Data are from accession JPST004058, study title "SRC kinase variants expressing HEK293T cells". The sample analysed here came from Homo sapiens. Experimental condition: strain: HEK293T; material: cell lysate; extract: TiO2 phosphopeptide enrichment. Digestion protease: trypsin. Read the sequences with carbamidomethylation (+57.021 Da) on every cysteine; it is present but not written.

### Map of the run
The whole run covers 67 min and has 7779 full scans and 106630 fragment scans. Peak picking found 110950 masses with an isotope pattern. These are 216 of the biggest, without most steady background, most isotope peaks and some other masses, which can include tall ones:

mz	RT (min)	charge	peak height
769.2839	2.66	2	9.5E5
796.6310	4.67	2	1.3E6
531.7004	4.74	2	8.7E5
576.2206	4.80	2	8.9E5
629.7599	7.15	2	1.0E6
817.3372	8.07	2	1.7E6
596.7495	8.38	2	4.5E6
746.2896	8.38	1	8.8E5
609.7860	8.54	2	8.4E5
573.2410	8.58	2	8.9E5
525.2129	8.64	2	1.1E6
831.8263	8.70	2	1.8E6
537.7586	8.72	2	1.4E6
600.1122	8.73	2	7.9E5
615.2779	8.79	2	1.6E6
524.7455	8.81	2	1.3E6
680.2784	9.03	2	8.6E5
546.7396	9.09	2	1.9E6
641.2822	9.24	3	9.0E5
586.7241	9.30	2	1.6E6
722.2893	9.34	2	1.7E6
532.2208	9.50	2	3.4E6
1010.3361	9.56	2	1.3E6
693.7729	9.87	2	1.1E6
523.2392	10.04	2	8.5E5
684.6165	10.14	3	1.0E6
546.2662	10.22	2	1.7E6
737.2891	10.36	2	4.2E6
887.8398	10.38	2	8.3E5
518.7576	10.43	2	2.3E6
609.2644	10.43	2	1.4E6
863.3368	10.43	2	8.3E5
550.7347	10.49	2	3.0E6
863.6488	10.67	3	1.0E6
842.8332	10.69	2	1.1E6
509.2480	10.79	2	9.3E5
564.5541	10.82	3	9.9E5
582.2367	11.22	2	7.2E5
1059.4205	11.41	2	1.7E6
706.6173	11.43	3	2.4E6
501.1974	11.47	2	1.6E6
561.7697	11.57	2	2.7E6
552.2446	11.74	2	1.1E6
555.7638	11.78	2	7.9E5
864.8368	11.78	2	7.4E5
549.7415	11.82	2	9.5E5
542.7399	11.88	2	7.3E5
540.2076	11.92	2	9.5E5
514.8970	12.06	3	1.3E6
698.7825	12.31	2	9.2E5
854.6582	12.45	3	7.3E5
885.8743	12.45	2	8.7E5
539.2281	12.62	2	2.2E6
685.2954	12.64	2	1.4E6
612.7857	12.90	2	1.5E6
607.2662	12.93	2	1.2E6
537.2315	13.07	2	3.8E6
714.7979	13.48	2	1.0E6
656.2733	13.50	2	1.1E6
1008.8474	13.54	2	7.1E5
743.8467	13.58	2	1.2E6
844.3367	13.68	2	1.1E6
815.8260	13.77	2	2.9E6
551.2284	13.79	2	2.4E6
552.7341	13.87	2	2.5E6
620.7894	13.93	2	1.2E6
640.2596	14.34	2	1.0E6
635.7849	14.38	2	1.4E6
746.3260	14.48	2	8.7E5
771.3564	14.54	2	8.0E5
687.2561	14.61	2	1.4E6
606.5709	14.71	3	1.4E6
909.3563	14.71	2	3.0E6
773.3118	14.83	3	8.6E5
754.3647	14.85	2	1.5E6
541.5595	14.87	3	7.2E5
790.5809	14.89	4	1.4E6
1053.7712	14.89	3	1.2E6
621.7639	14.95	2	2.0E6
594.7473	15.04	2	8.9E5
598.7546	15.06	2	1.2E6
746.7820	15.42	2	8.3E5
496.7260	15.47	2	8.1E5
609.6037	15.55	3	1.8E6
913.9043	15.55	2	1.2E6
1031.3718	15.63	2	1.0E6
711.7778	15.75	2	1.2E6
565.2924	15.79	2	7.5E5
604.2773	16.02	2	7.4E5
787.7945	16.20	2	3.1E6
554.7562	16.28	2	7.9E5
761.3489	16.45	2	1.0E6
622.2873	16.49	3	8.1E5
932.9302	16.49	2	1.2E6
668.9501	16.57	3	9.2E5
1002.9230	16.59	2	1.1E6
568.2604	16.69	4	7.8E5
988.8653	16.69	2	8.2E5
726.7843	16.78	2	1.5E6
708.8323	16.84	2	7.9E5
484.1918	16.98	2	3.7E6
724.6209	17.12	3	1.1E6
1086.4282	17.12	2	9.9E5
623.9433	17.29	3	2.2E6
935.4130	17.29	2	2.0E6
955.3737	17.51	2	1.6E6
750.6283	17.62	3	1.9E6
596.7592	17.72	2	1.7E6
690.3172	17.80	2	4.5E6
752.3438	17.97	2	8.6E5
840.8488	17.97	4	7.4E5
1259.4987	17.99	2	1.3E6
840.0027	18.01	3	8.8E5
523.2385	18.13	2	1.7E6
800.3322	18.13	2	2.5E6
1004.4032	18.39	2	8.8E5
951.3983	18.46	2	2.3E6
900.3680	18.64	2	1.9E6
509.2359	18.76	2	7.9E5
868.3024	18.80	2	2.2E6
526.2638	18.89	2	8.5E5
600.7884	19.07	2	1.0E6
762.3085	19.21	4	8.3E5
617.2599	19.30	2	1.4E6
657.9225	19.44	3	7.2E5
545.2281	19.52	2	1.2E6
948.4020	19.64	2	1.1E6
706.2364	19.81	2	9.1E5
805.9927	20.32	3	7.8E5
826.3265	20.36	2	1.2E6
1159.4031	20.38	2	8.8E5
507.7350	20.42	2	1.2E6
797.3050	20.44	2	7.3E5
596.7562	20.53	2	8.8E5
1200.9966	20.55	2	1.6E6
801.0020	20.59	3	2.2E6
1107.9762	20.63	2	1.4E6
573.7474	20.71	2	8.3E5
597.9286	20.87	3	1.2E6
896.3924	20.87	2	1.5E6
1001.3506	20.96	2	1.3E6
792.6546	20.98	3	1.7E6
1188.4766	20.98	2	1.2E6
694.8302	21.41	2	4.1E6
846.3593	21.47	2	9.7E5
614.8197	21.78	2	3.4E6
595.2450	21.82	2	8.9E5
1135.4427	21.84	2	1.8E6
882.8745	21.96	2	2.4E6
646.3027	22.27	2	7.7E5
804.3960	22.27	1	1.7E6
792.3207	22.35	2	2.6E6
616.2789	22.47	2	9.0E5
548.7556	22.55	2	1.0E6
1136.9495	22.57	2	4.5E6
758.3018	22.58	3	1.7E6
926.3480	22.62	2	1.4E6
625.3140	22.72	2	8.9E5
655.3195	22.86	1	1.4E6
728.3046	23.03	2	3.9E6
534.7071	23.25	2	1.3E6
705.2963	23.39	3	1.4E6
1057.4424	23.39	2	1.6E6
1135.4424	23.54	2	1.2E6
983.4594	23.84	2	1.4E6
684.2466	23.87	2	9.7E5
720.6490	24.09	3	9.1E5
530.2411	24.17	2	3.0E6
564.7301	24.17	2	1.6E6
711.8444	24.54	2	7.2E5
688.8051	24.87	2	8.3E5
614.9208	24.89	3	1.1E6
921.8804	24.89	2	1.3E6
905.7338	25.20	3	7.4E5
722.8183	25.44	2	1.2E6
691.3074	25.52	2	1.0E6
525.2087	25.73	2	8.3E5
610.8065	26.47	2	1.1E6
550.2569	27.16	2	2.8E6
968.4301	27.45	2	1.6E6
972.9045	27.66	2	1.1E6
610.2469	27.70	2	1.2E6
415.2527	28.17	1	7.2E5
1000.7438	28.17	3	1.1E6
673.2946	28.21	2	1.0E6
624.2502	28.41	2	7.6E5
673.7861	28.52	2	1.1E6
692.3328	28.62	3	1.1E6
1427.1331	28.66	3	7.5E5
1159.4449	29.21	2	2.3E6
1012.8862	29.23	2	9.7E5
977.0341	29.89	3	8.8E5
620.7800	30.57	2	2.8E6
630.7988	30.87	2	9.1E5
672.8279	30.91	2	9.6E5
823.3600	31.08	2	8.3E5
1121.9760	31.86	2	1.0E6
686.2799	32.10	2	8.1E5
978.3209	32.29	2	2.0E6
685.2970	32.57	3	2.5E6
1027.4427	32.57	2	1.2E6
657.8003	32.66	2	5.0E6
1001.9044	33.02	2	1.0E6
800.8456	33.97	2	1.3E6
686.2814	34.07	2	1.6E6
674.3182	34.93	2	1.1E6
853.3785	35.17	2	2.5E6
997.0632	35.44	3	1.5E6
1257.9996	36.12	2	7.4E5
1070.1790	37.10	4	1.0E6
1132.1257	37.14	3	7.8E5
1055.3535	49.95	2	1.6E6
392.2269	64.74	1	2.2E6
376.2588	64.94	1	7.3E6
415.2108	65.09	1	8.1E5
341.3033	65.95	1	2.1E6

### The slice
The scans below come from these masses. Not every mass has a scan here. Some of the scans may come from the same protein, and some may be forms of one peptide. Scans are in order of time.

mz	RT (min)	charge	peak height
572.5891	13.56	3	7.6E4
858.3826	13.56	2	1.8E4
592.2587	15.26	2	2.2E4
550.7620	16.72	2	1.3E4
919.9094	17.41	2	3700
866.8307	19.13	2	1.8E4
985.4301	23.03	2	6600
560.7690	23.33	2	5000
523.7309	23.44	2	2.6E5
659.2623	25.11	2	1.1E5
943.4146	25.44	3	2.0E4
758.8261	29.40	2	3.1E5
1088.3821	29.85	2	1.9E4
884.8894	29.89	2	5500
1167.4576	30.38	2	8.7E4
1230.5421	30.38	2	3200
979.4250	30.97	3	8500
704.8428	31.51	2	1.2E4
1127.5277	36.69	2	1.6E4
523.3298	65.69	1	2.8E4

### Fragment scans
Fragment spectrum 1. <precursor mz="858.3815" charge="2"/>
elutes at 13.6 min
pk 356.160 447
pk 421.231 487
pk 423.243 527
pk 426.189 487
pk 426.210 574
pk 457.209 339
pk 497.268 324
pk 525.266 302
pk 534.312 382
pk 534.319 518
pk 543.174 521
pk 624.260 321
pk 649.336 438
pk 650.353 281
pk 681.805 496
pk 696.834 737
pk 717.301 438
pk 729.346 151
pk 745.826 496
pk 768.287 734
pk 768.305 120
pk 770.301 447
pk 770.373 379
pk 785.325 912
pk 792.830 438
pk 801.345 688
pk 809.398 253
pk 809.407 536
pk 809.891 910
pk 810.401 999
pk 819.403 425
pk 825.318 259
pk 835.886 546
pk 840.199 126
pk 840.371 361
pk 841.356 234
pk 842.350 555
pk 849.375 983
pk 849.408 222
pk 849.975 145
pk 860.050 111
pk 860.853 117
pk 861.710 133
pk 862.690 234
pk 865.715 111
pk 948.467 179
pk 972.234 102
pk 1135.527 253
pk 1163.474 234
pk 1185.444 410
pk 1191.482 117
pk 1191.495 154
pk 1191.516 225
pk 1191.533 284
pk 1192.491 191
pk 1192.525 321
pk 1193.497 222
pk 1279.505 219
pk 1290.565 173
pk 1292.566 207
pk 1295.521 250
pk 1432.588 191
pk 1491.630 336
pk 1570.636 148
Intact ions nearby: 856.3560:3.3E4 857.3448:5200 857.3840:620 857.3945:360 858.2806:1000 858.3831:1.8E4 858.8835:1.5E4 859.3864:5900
Putative IDs:
1. PQEAVY[Phospho]GQNDIHHK, probability 99%
Interpreted peaks: y3 at 421.23; y4 at 534.31; y5 at 649.34; y8 at 948.47; y9 at 1191.50; y10 at 1290.57; y12 2+ at 745.83; b5 at 525.27; b6 at 768.31; b7 at 825.32; b11 at 1295.52; b12 at 1432.59; b13 2+ at 785.33; y13-NH3 2+ at 801.35; a5 at 497.27; prec-H3PO4 2+ at 809.40; prec-H2O 2+ at 849.38; y9 isotope at 1192.49; y9 2nd isotope at 1193.50

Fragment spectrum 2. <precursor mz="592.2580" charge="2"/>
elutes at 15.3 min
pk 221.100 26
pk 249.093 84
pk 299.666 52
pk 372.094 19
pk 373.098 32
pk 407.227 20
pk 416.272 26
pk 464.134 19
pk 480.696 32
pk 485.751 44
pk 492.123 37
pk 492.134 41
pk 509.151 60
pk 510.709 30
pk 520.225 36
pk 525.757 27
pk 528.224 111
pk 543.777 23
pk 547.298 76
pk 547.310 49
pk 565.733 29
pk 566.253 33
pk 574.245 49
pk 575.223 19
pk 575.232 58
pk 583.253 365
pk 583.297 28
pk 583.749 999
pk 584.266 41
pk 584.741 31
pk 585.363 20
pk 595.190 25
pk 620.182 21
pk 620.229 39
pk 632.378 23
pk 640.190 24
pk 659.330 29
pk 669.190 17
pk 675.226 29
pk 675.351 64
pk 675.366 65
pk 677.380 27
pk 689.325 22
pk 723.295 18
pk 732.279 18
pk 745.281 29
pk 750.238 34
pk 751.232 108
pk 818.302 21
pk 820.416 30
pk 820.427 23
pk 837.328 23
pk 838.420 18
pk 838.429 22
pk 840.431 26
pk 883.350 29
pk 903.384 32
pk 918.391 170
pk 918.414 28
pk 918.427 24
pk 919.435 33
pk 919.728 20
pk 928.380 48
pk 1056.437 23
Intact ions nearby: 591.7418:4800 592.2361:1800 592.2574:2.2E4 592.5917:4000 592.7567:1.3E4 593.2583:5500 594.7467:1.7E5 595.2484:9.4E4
Putative IDs:
1. QHY[Phospho]QMIQR, probability 99%
Interpreted peaks: y4 at 547.30; y5 at 675.35; y6 at 918.39; y7 2+ at 528.22; b3 at 509.15; b2-NH3 at 249.09; b3-NH3 at 492.12; b4-NH3 at 620.18; b5-H2O at 750.24; prec-H2O 2+ at 583.25; Y[Phospho]Q internal at 372.09; HY[Phospho]QM internal at 640.19

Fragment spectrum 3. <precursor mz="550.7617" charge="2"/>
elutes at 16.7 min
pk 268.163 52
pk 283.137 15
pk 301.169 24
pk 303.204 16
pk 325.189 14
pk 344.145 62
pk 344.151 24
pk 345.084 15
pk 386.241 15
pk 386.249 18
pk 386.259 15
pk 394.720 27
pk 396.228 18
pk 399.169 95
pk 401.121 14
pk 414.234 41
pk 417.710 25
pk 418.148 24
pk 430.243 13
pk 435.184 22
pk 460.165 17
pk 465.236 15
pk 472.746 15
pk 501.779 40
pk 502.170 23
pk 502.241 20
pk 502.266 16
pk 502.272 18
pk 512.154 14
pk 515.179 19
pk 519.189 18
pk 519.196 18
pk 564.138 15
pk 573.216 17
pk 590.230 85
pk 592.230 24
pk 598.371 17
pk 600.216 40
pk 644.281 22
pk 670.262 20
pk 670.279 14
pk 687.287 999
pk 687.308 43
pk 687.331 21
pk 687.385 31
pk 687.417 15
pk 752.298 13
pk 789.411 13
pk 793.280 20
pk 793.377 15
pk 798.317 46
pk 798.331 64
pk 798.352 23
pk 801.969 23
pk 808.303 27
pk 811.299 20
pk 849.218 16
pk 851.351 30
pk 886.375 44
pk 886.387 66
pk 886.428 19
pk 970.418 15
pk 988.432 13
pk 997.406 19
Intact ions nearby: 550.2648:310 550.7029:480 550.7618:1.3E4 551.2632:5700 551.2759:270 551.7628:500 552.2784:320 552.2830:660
Putative IDs:
1. LTAQPATY[Phospho]R, probability 99%
Interpreted peaks: y2 at 418.15; y3 at 519.20; y4 at 590.23; y5 at 687.29; y5 2+ at 344.15; y7 at 886.39; b4 at 414.23; y2-NH3 at 401.12; y3-NH3 at 502.17; y4-NH3 at 573.22; y5-NH3 at 670.26; y6-NH3 at 798.32; y6-H2O 2+ at 399.17; y7-NH3 2+ at 435.18; y8-NH3 at 970.42; b3-H2O at 268.16; b4-H2O at 396.23; a4 at 386.24; prec-H3PO4 2+ at 501.78; TY[Phospho] internal at 345.08

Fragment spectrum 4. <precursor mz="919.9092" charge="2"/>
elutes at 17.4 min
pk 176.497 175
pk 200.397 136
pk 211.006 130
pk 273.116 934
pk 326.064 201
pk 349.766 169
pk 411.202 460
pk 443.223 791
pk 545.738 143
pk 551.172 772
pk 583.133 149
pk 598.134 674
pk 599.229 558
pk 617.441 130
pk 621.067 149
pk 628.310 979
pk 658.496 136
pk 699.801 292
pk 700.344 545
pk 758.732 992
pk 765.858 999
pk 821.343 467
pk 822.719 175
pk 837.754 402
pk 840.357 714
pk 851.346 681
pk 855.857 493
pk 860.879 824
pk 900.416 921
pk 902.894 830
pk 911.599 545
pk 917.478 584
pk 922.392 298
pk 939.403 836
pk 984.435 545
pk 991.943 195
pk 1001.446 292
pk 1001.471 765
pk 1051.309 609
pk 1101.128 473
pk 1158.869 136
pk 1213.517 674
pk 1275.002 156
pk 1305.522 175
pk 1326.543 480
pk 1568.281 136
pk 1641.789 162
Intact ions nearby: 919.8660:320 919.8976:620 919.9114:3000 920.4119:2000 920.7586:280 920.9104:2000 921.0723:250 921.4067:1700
Putative IDs: unknown

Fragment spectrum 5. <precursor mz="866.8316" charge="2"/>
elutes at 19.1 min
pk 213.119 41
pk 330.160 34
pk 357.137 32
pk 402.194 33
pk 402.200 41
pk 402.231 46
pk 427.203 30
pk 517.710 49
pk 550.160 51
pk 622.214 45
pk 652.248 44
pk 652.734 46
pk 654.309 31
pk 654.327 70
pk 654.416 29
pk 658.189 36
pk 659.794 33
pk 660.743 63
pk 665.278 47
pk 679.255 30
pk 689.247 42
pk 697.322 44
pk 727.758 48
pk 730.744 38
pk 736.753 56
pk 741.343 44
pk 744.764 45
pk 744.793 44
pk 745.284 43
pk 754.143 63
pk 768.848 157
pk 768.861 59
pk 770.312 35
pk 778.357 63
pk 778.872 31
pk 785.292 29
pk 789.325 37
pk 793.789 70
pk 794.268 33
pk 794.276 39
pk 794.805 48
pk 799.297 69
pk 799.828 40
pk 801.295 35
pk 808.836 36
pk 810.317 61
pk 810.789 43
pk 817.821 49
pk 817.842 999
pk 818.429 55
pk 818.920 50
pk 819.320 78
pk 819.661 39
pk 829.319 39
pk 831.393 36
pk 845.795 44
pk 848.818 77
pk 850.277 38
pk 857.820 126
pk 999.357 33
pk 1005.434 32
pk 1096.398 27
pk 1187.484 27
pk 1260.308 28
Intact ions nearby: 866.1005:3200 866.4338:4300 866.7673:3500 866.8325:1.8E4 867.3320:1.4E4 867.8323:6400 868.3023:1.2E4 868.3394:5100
Putative IDs:
1. GSGDIS[Phospho]SDS[Phospho]IDHSPAK, probability 35%
2. GSGDIS[Phospho]S[Phospho]DSIDHSPAK, probability 35%
3. GSGDISS[Phospho]DS[Phospho]IDHSPAK, probability 20%
Localization is not certain.
Interpreted peaks for the leading candidate: y4 at 402.23; y6 at 654.33; y14 2+ at 794.81; b15 2+ at 793.79; y12-H3PO4 2+ at 659.79; y15-H3PO4 2+ at 789.33; y15-H2O 2+ at 829.32; b11-H3PO4 at 1096.40; b13-H3PO4 2+ at 660.74; b15-H3PO4 2+ at 744.79; prec-H3PO4 2+ at 817.84; prec-H2O 2+ at 857.82

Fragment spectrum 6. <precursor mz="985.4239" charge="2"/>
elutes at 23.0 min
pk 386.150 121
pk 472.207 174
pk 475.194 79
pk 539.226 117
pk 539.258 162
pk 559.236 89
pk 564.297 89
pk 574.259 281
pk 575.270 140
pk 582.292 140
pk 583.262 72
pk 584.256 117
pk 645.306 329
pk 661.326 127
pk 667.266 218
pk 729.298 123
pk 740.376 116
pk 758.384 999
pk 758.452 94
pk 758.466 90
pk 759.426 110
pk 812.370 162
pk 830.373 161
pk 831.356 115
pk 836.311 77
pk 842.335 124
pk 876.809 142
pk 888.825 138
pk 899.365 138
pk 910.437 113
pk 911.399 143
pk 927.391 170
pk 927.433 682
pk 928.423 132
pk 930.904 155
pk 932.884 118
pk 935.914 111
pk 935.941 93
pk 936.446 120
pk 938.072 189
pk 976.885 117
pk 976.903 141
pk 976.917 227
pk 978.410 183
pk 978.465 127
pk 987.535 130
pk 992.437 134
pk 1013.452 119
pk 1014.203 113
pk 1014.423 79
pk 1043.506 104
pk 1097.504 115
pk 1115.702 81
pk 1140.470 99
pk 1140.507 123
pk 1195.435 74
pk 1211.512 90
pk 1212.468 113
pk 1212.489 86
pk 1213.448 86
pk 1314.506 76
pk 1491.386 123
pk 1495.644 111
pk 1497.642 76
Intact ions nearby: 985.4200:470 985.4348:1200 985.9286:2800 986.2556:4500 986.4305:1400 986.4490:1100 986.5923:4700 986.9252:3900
Putative IDs:
1. MSQGAVANANST[Phospho]PPPYER, probability 65%
2. MSQGAVANANS[Phospho]TPPPYER, probability 25%
Localization is not certain.
Interpreted peaks for the leading candidate: y5 at 661.33; y6 at 758.38; y9 at 1140.47; y10 at 1211.51; y13 at 1495.64; y15 2+ at 812.37; b5 at 475.19; b6 at 574.26; b7 at 645.31; b9 at 830.37; b12 at 1212.47; y6-H2O at 740.38; y17-NH3 2+ at 911.40; b4-H2O at 386.15; b10-NH3 at 927.39; b11-H2O at 1013.45; b11-NH3 at 1014.42; b12-NH3 at 1195.44; prec-H3PO4 2+ at 936.45; prec-NH3 2+ at 976.92

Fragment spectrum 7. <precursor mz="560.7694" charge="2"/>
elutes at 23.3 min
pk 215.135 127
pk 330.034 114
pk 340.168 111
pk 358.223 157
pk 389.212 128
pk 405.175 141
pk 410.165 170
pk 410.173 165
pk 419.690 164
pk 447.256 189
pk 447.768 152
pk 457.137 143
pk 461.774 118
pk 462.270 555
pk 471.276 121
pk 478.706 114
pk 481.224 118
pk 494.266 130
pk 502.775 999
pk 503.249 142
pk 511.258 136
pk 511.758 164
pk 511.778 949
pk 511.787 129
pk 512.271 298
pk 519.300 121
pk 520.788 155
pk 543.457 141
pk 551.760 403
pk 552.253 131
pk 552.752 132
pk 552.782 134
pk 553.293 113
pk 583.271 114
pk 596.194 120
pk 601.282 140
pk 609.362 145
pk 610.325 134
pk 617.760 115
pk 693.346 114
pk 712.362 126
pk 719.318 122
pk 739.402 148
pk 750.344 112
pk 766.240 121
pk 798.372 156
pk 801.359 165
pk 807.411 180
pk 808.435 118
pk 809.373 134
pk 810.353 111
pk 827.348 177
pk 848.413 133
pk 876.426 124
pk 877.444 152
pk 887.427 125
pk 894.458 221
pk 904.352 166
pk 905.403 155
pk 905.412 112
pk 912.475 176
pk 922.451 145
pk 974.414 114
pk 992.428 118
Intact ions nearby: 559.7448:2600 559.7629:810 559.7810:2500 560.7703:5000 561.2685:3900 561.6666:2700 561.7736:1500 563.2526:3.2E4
Putative IDs:
1. KSS[Phospho]ETLTFK, probability 75%
2. KS[Phospho]SETLTFK, probability 10%
3. KSSET[Phospho]LTFK, probability 10%
Localization is not certain.
Interpreted peaks for the leading candidate: y5 at 609.36; y7 at 905.40; y8 at 992.43; b7 at 827.35; b8 at 974.41; y7-H3PO4 at 807.41; y8-H3PO4 at 894.46; b5-NH3 at 596.19; b7-H2O 2+ at 405.18; b8-H3PO4 at 876.43; b8-H2O 2+ at 478.71; prec-H3PO4 2+ at 511.78; prec-H2O 2+ at 551.76; prec-NH3 2+ at 552.25; prec-NH3 2+ isotope at 552.75

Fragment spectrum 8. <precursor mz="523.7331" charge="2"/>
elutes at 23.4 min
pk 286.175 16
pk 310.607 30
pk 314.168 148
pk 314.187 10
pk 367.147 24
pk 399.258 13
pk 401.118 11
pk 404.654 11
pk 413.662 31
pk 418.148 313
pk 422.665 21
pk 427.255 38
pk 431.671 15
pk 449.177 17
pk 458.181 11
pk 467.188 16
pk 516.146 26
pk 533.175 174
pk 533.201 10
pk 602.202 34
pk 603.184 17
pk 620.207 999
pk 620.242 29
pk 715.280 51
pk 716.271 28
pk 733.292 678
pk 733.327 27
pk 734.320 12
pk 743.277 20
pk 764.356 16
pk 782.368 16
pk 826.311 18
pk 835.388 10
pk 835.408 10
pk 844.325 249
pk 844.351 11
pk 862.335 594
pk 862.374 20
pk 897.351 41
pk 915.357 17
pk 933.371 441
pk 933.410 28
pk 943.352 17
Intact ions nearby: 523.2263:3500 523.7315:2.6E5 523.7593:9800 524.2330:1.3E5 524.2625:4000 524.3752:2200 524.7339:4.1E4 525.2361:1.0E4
Putative IDs:
1. LAELSDY[Phospho]R, probability 99%
Interpreted peaks: y2 at 418.15; y3 at 533.18; y4 at 620.21; y4 2+ at 310.61; y5 at 733.29; y5 2+ at 367.15; y6 at 862.34; y6 2+ at 431.67; y7 at 933.37; y7 2+ at 467.19; b3 at 314.17; b4 at 427.26; y2-NH3 at 401.12; y3-NH3 at 516.15; y4-H2O at 602.20; y4-NH3 at 603.18; y5-H2O at 715.28; y5-NH3 at 716.27; y6-H2O at 844.33; y6-H2O 2+ at 422.67; y7-H2O at 915.36; y7-H2O 2+ at 458.18; a3 at 286.18; a4 at 399.26

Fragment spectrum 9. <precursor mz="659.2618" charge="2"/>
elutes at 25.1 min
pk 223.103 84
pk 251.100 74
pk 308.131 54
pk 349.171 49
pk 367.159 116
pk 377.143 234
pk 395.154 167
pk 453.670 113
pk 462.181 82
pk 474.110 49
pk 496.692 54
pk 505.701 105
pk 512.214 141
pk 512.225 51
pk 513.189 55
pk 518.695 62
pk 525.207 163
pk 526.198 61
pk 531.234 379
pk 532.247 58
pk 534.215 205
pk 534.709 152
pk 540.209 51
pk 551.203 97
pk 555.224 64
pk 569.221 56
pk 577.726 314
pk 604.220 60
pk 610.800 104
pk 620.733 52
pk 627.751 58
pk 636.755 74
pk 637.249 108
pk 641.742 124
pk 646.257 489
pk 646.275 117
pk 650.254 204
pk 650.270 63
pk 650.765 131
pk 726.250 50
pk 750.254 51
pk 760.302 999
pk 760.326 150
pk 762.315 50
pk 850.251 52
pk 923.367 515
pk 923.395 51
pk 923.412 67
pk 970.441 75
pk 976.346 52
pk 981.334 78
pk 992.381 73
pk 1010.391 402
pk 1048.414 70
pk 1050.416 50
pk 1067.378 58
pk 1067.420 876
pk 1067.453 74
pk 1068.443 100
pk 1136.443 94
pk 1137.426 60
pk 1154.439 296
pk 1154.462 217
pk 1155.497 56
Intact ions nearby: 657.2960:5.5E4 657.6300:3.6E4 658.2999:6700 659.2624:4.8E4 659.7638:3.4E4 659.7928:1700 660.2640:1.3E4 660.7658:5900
Putative IDs:
1. YSGSYNDY[Phospho]LR, probability 99%
Interpreted peaks: y3 at 531.23; y4 at 646.26; y5 at 760.30; y6 at 923.37; y6 2+ at 462.18; y7 at 1010.39; y7 2+ at 505.70; y8 at 1067.42; y8 2+ at 534.22; y9 at 1154.46; y9 2+ at 577.73; b2 at 251.10; b4 at 395.15; y6-NH3 2+ at 453.67; y7-H2O at 992.38; y7-H2O 2+ at 496.69; y8-H2O 2+ at 525.21; y9-H2O at 1136.44; y9-NH3 at 1137.43; y9-NH3 2+ at 569.22; b4-H2O at 377.14; b5-H2O at 540.21; a4 at 367.16; prec-H2O 2+ at 650.25

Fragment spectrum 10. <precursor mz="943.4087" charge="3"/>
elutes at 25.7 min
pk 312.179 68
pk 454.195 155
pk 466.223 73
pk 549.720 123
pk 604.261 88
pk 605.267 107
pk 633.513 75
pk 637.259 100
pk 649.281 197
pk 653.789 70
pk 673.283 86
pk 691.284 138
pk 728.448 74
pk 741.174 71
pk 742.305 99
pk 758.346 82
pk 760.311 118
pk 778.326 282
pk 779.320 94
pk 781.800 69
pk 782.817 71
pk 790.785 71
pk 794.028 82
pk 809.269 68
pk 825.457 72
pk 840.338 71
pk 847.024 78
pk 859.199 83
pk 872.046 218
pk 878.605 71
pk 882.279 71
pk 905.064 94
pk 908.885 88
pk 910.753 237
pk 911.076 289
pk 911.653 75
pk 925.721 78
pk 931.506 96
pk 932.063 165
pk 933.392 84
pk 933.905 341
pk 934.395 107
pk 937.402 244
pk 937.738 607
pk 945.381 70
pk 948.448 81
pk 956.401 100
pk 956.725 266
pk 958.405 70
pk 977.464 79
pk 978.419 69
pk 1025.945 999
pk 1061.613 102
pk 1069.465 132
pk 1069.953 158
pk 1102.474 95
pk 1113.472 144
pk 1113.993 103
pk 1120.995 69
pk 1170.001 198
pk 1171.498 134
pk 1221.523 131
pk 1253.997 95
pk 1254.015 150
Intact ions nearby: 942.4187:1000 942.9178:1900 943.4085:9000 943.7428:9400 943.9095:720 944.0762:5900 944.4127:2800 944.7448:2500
Putative IDs:
1. VDSSTNSSPSPQQSESLS[Phospho]PAHTSDFR, probability 50%
2. VDSSTNSSPSPQQSESLSPAHTS[Phospho]DFR, probability 20%
3. VDSSTNSSPSPQQSESLSPAHT[Phospho]SDFR, probability 10%
4. VDSSTNSSPSPQQSES[Phospho]LSPAHTSDFR, probability 10%
Localization is not certain.
Interpreted peaks for the leading candidate: y11 2+ at 649.28; y16 2+ at 933.91; y18 2+ at 1025.95; y19 2+ at 1069.47; y21 2+ at 1170.00; y24 3+ at 872.05; b6 at 604.26; b7 at 691.28; b8 at 778.33; b21 2+ at 1102.47; b24 2+ at 1254.02; y21-H3PO4 2+ at 1121.00; b7-H2O at 673.28; b8-H2O at 760.31; b10-NH3 at 945.38; prec-H3PO4 3+ at 910.75; prec-H2O 3+ at 937.40; prec-NH3 3+ at 937.74

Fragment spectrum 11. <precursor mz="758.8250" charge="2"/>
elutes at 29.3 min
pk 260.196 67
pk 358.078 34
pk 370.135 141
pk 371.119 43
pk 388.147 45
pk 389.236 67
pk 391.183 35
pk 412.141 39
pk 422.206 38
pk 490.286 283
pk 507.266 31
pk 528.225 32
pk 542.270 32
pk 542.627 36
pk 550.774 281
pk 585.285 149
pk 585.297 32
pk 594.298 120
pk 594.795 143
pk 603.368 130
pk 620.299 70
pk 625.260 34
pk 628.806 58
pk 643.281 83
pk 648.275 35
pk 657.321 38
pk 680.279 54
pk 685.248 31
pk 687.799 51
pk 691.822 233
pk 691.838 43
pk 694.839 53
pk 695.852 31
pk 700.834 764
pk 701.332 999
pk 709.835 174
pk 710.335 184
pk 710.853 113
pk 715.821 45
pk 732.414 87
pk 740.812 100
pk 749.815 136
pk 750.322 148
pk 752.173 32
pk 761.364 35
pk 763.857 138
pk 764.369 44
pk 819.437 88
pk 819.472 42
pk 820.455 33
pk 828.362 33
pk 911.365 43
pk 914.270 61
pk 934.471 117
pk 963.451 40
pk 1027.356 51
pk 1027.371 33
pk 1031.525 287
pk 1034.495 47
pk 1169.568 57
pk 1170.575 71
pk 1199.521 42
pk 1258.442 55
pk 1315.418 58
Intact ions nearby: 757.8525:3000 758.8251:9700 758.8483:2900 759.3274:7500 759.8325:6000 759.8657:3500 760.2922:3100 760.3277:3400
Putative IDs:
1. SGSSS[Phospho]PDSEITELK, probability 95%
Interpreted peaks: y2 at 260.20; y3 at 389.24; y4 at 490.29; y5 at 603.37; y6 at 732.41; y7 at 819.44; y8 at 934.47; y9 at 1031.53; y11 2+ at 643.28; b9 at 914.27; b10 at 1027.36; y9-H2O 2+ at 507.27; y10-H3PO4 2+ at 550.77; y11-H3PO4 2+ at 594.30; b5-H3PO4 at 388.15; prec-H3PO4 2+ at 709.84; prec-H2O 2+ at 749.82; prec-NH3 2+ at 750.32; y11-H3PO4 2+ isotope at 594.80; prec-H3PO4 2+ isotope at 710.34

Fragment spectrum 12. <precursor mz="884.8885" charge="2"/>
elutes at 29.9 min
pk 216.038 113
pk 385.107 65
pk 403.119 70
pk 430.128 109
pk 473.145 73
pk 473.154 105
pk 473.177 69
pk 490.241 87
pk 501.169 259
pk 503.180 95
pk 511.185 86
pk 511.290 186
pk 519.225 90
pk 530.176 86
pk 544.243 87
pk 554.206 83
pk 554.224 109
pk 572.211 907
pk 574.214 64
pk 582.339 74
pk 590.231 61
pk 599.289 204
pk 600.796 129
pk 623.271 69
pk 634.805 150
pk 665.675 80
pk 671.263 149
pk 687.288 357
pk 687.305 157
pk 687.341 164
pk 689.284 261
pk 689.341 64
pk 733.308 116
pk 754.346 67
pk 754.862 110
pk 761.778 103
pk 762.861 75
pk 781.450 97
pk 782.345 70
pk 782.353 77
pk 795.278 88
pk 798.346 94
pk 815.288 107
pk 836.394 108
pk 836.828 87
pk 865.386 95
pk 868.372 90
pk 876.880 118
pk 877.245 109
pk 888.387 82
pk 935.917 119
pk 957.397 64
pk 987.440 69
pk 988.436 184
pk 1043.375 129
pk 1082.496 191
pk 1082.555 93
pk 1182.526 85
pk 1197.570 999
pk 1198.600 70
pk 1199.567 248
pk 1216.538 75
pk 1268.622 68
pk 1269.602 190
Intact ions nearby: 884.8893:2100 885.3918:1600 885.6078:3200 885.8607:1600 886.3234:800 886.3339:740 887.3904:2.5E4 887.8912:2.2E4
Relative to scan 3, the neutral mass is about 668.25 Da heavier. Shared peaks include that scan's y4 and y5. Moved by the same mass: scan 3's b4 to 1082.50 (b10 here).
Putative IDs:
1. ASY[Phospho]VAPLTAQPATY[Phospho]R, probability 90%
Interpreted peaks: y4 at 590.23; y5 at 687.29; y8 at 987.44; y10 at 1197.57; y10 2+ at 599.29; y11 at 1268.62; y11 2+ at 634.81; b4 at 501.17; b5 at 572.21; b7 at 782.35; b10 at 1082.50; y7-H2O at 868.37; b5-H2O at 554.21; b8-H2O at 865.39; a4 at 473.18; PLTAQ internal at 511.29

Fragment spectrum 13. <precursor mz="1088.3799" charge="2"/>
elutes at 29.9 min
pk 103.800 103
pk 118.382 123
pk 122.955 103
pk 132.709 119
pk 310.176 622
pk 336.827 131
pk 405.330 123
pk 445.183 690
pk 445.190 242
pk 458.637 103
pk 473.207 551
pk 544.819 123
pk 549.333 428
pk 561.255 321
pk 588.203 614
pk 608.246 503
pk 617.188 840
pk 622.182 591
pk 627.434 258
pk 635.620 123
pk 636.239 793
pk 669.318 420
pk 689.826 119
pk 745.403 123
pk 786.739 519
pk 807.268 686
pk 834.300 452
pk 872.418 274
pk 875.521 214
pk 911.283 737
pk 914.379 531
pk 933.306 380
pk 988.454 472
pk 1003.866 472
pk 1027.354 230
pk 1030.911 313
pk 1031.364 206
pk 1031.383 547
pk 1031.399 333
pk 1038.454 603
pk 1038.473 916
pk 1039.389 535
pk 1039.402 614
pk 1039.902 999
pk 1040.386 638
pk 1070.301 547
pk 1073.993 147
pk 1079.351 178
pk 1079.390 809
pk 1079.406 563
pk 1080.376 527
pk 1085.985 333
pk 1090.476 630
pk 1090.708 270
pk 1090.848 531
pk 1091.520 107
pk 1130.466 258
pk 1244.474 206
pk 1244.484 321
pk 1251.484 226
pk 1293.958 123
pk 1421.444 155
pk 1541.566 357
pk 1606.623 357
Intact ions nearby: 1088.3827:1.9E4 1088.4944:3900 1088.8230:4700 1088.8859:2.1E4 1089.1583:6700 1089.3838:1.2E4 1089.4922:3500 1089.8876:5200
Putative IDs:
1. GDNWY[Phospho]SEDEDTDTEEYK, probability 40%
2. GDNWYS[Phospho]EDEDTDTEEYK, probability 20%
Localization is not certain.
Interpreted peaks for the leading candidate: y2 at 310.18; y5 at 669.32; y10 at 1244.48; prec-H3PO4 2+ at 1039.39; prec-H2O 2+ at 1079.39

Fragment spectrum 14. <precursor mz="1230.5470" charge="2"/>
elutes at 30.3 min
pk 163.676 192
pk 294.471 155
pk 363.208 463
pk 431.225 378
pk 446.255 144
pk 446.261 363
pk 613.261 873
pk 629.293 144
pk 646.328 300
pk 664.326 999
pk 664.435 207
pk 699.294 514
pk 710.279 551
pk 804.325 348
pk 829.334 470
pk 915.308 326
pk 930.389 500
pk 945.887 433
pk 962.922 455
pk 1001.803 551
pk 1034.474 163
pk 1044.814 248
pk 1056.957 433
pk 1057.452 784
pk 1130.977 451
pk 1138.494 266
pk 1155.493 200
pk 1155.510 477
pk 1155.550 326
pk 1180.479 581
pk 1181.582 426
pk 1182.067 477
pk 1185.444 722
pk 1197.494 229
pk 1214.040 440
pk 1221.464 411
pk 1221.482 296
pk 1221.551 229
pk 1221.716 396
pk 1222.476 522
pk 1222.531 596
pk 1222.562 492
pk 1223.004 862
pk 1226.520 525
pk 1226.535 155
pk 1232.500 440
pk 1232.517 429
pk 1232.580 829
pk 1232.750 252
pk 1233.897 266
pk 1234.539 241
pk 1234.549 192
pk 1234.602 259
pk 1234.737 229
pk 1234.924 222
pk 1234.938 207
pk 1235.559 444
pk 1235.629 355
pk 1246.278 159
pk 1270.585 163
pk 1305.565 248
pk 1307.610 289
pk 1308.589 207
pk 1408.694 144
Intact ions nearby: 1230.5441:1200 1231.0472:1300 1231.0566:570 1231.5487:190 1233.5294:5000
Putative IDs:
1. SLFTSQPSGEAEAPQTTDS[Phospho]PTTK, probability 98%
Interpreted peaks: y4 at 446.26; y5 at 613.26; y7 at 829.33; y8 at 930.39; y10 at 1155.49; y11 at 1226.54; y18 2+ at 962.92; y20 2+ at 1056.96; b6 at 664.33; b10 at 1034.47; b12 at 1234.55; y6-H2O at 710.28; y12-H3PO4 2+ at 629.29; b4-H2O at 431.23; b6-H2O at 646.33; prec-H2O 2+ at 1221.55; y20 2+ isotope at 1057.45

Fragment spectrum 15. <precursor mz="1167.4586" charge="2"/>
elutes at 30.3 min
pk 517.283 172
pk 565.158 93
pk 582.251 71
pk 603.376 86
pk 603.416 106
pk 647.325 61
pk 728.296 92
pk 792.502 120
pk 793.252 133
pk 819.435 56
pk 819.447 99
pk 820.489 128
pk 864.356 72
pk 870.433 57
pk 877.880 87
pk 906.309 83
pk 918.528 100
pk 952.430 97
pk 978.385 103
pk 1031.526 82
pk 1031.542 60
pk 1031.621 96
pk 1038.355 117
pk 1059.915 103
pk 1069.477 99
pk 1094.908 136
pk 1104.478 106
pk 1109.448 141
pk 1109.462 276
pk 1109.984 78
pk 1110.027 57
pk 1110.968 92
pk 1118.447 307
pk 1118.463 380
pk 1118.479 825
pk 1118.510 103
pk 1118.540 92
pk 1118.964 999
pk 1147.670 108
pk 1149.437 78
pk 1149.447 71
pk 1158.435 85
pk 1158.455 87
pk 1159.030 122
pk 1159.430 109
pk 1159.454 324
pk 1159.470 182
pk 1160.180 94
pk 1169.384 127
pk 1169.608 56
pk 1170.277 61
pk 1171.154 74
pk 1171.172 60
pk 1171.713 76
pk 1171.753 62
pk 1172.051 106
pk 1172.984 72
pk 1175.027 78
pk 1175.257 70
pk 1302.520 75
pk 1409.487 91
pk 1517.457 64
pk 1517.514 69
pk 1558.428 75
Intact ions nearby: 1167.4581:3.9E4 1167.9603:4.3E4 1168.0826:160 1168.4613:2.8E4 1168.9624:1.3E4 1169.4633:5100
Putative IDs:
1. DTYS[Phospho]DRSGSS[Phospho]SPDSEITELK, probability 10%
2. DTYSDRS[Phospho]GSS[Phospho]SPDSEITELK, probability 10%
3. DTYSDRSGS[Phospho]S[Phospho]SPDSEITELK, probability 5%
4. DT[Phospho]YSDRSGSS[Phospho]SPDSEITELK, probability 5%
Localization is not certain.
Interpreted peaks for the leading candidate: y5 at 603.38; y7 at 819.45; y9 at 1031.53; y10 at 1118.54; b8-H3PO4 at 864.36; b14-NH3 2+ at 793.25; prec-H3PO4 2+ at 1118.46; prec-H2O 2+ at 1158.46

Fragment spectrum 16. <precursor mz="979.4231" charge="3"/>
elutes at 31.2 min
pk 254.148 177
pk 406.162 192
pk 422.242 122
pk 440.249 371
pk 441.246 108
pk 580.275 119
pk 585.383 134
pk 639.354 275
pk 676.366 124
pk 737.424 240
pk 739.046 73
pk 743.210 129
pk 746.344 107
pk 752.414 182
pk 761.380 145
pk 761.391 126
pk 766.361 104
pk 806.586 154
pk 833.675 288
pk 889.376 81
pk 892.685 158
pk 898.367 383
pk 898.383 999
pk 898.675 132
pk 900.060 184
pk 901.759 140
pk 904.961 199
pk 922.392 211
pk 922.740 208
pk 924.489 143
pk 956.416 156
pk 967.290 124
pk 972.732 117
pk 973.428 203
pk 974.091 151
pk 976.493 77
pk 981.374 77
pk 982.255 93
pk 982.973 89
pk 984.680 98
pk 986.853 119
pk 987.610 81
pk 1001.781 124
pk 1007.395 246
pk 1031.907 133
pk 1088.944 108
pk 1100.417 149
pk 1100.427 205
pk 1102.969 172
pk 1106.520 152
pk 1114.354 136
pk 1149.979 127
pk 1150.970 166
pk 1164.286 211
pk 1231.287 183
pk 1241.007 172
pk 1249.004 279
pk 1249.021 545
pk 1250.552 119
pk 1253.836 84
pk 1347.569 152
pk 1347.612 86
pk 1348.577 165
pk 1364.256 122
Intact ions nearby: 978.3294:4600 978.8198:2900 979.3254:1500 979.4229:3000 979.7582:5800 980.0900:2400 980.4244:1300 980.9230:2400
Putative IDs:
1. ATAPVPTVGEGY[Phospho]GY[Phospho]GHESELSQASAAAR, probability 55%
Interpreted peaks: y8 at 761.39; y18 2+ at 1007.40; y20 2+ at 1100.43; y21 2+ at 1149.98; y23 2+ at 1249.00; y25 3+ at 898.38; b5 at 440.25; b8 at 737.42; b19 2+ at 1031.91; b5-H2O at 422.24; prec-H2O 3+ at 973.43

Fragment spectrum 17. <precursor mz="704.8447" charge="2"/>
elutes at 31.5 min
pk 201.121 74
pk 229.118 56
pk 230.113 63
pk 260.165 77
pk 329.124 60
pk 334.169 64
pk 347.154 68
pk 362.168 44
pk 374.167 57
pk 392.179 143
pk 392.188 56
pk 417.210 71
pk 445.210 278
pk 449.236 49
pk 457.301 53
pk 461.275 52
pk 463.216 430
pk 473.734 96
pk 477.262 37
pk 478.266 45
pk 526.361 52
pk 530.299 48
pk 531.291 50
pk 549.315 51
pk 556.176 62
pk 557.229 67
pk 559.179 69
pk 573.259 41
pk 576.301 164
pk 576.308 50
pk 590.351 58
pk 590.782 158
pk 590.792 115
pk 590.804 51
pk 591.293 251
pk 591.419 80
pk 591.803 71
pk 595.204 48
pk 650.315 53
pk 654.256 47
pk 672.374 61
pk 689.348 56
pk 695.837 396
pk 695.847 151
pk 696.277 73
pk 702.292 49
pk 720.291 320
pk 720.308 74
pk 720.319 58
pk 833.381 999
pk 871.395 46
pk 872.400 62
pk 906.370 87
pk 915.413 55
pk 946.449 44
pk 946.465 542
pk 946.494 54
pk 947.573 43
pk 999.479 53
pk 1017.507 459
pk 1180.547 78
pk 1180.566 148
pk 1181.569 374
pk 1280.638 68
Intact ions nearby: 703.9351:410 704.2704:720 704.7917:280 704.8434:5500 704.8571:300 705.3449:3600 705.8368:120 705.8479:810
Putative IDs:
1. EVYALLY[Phospho]SDKK, probability 99%
Interpreted peaks: y4 at 477.26; y5 at 720.29; y6 at 833.38; y7 at 946.47; y7 2+ at 473.73; y8 at 1017.51; y9 at 1180.57; y9 2+ at 590.78; b2 at 229.12; b3 at 392.18; b4 at 463.22; b5 at 576.30; y5-H2O at 702.29; y8-H2O at 999.48; b3-H2O at 374.17; b4-H2O at 445.21; a2 at 201.12; prec-H2O 2+ at 695.84; YALL internal at 461.28; LY[Phospho]SD internal at 559.18

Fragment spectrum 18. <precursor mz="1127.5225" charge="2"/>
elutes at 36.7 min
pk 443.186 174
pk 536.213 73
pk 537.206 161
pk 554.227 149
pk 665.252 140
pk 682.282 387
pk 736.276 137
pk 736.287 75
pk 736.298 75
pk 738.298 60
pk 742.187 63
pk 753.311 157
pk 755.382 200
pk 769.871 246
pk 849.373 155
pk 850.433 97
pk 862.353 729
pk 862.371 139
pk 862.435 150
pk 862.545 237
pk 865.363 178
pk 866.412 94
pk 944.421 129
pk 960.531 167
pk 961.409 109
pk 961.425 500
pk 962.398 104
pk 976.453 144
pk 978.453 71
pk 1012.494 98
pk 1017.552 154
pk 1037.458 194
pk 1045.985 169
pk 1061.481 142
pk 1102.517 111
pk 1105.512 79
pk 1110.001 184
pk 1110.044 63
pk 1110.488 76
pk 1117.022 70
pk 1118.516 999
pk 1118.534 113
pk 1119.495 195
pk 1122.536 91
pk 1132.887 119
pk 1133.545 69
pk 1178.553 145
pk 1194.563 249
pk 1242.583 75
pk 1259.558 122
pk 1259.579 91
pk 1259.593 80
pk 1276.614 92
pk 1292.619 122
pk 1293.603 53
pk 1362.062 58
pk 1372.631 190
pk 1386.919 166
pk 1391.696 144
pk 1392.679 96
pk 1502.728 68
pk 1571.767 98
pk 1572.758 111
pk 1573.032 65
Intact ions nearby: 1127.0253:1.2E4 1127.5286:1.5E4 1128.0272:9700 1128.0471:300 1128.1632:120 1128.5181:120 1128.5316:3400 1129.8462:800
Putative IDs:
1. QFYDQALQQAVVDDDANNAK with an M+1 precursor, probability 80%
Interpreted peaks: y8 at 862.35; y9 at 961.43; y12 at 1259.58; y15 at 1571.77; y16 2+ at 850.43; b4 at 554.23; b5 at 682.28; b6 at 753.31; b7 at 866.41; b9 at 1122.54; b11 at 1292.62; b12 at 1391.70; y12-NH3 at 1242.58; b4-H2O at 536.21; b4-NH3 at 537.21; b5-NH3 at 665.25; b6-NH3 at 736.30; b7-NH3 at 849.37; b8-H2O at 976.45; b9-NH3 at 1105.51; prec-NH3 2+ at 1118.52; y15 isotope at 1572.76

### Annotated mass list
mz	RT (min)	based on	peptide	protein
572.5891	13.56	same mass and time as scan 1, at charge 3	PQEAVY[Phospho]GQNDIHHK	G3BP2
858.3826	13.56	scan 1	PQEAVY[Phospho]GQNDIHHK	G3BP2
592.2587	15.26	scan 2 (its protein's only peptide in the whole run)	QHY[Phospho]QMIQR	DGKZ (rests on one peptide)
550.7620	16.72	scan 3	LTAQPATY[Phospho]R	RBM14
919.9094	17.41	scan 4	unlabelled	-
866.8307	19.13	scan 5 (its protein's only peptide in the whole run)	GSGDIS[Phospho]SDS[Phospho]IDHSPAK (site uncertain)	SUV39H2 (rests on one peptide)
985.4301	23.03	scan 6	MSQGAVANANST[Phospho]PPPYER (site uncertain)	RBM14
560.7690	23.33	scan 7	KSS[Phospho]ETLTFK (site uncertain)	DMAP1
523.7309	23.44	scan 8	LAELSDY[Phospho]R	RBM14
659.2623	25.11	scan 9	YSGSYNDY[Phospho]LR	RBM14
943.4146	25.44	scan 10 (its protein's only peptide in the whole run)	VDSSTNSSPSPQQSESLS[Phospho]PAHTSDFR (site uncertain)	BCL7B (rests on one peptide)
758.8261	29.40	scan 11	SGSSS[Phospho]PDSEITELK	CTPS1
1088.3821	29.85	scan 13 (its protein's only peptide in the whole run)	GDNWY[Phospho]SEDEDTDTEEYK (only a guess)	RIC8B, if the peptide is right (rests on one peptide)
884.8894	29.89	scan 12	ASY[Phospho]VAPLTAQPATY[Phospho]R	RBM14
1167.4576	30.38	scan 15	DTYS[Phospho]DRSGSS[Phospho]SPDSEITELK (only a guess)	CTPS1, if the peptide is right
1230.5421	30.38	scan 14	SLFTSQPSGEAEAPQTTDS[Phospho]PTTK	PEAK1
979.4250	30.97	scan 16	ATAPVPTVGEGY[Phospho]GY[Phospho]GHESELSQASAAAR (uncertain)	RBM4, if the peptide is right
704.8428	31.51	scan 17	EVYALLY[Phospho]SDKK	DMAP1
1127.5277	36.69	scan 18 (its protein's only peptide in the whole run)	QFYDQALQQAVVDDDANNAK with an M+1 precursor (uncertain)	CD81, if the peptide is right (rests on one peptide)
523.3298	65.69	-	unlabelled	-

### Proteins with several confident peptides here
- Scans 3, 6, 8, 9 and 12: 5 peptides of RNA-binding protein 14 (RBM14, Q96PK6). These scans cover residues 224-238, 561-578, 608-615 and 648-657 of its 669 residues.
- Scans 7 and 17: 2 peptides of DNA methyltransferase 1-associated protein 1 (DMAP1, Q9NPF5). These scans cover residues 40-48 and 56-66 of its 467 residues.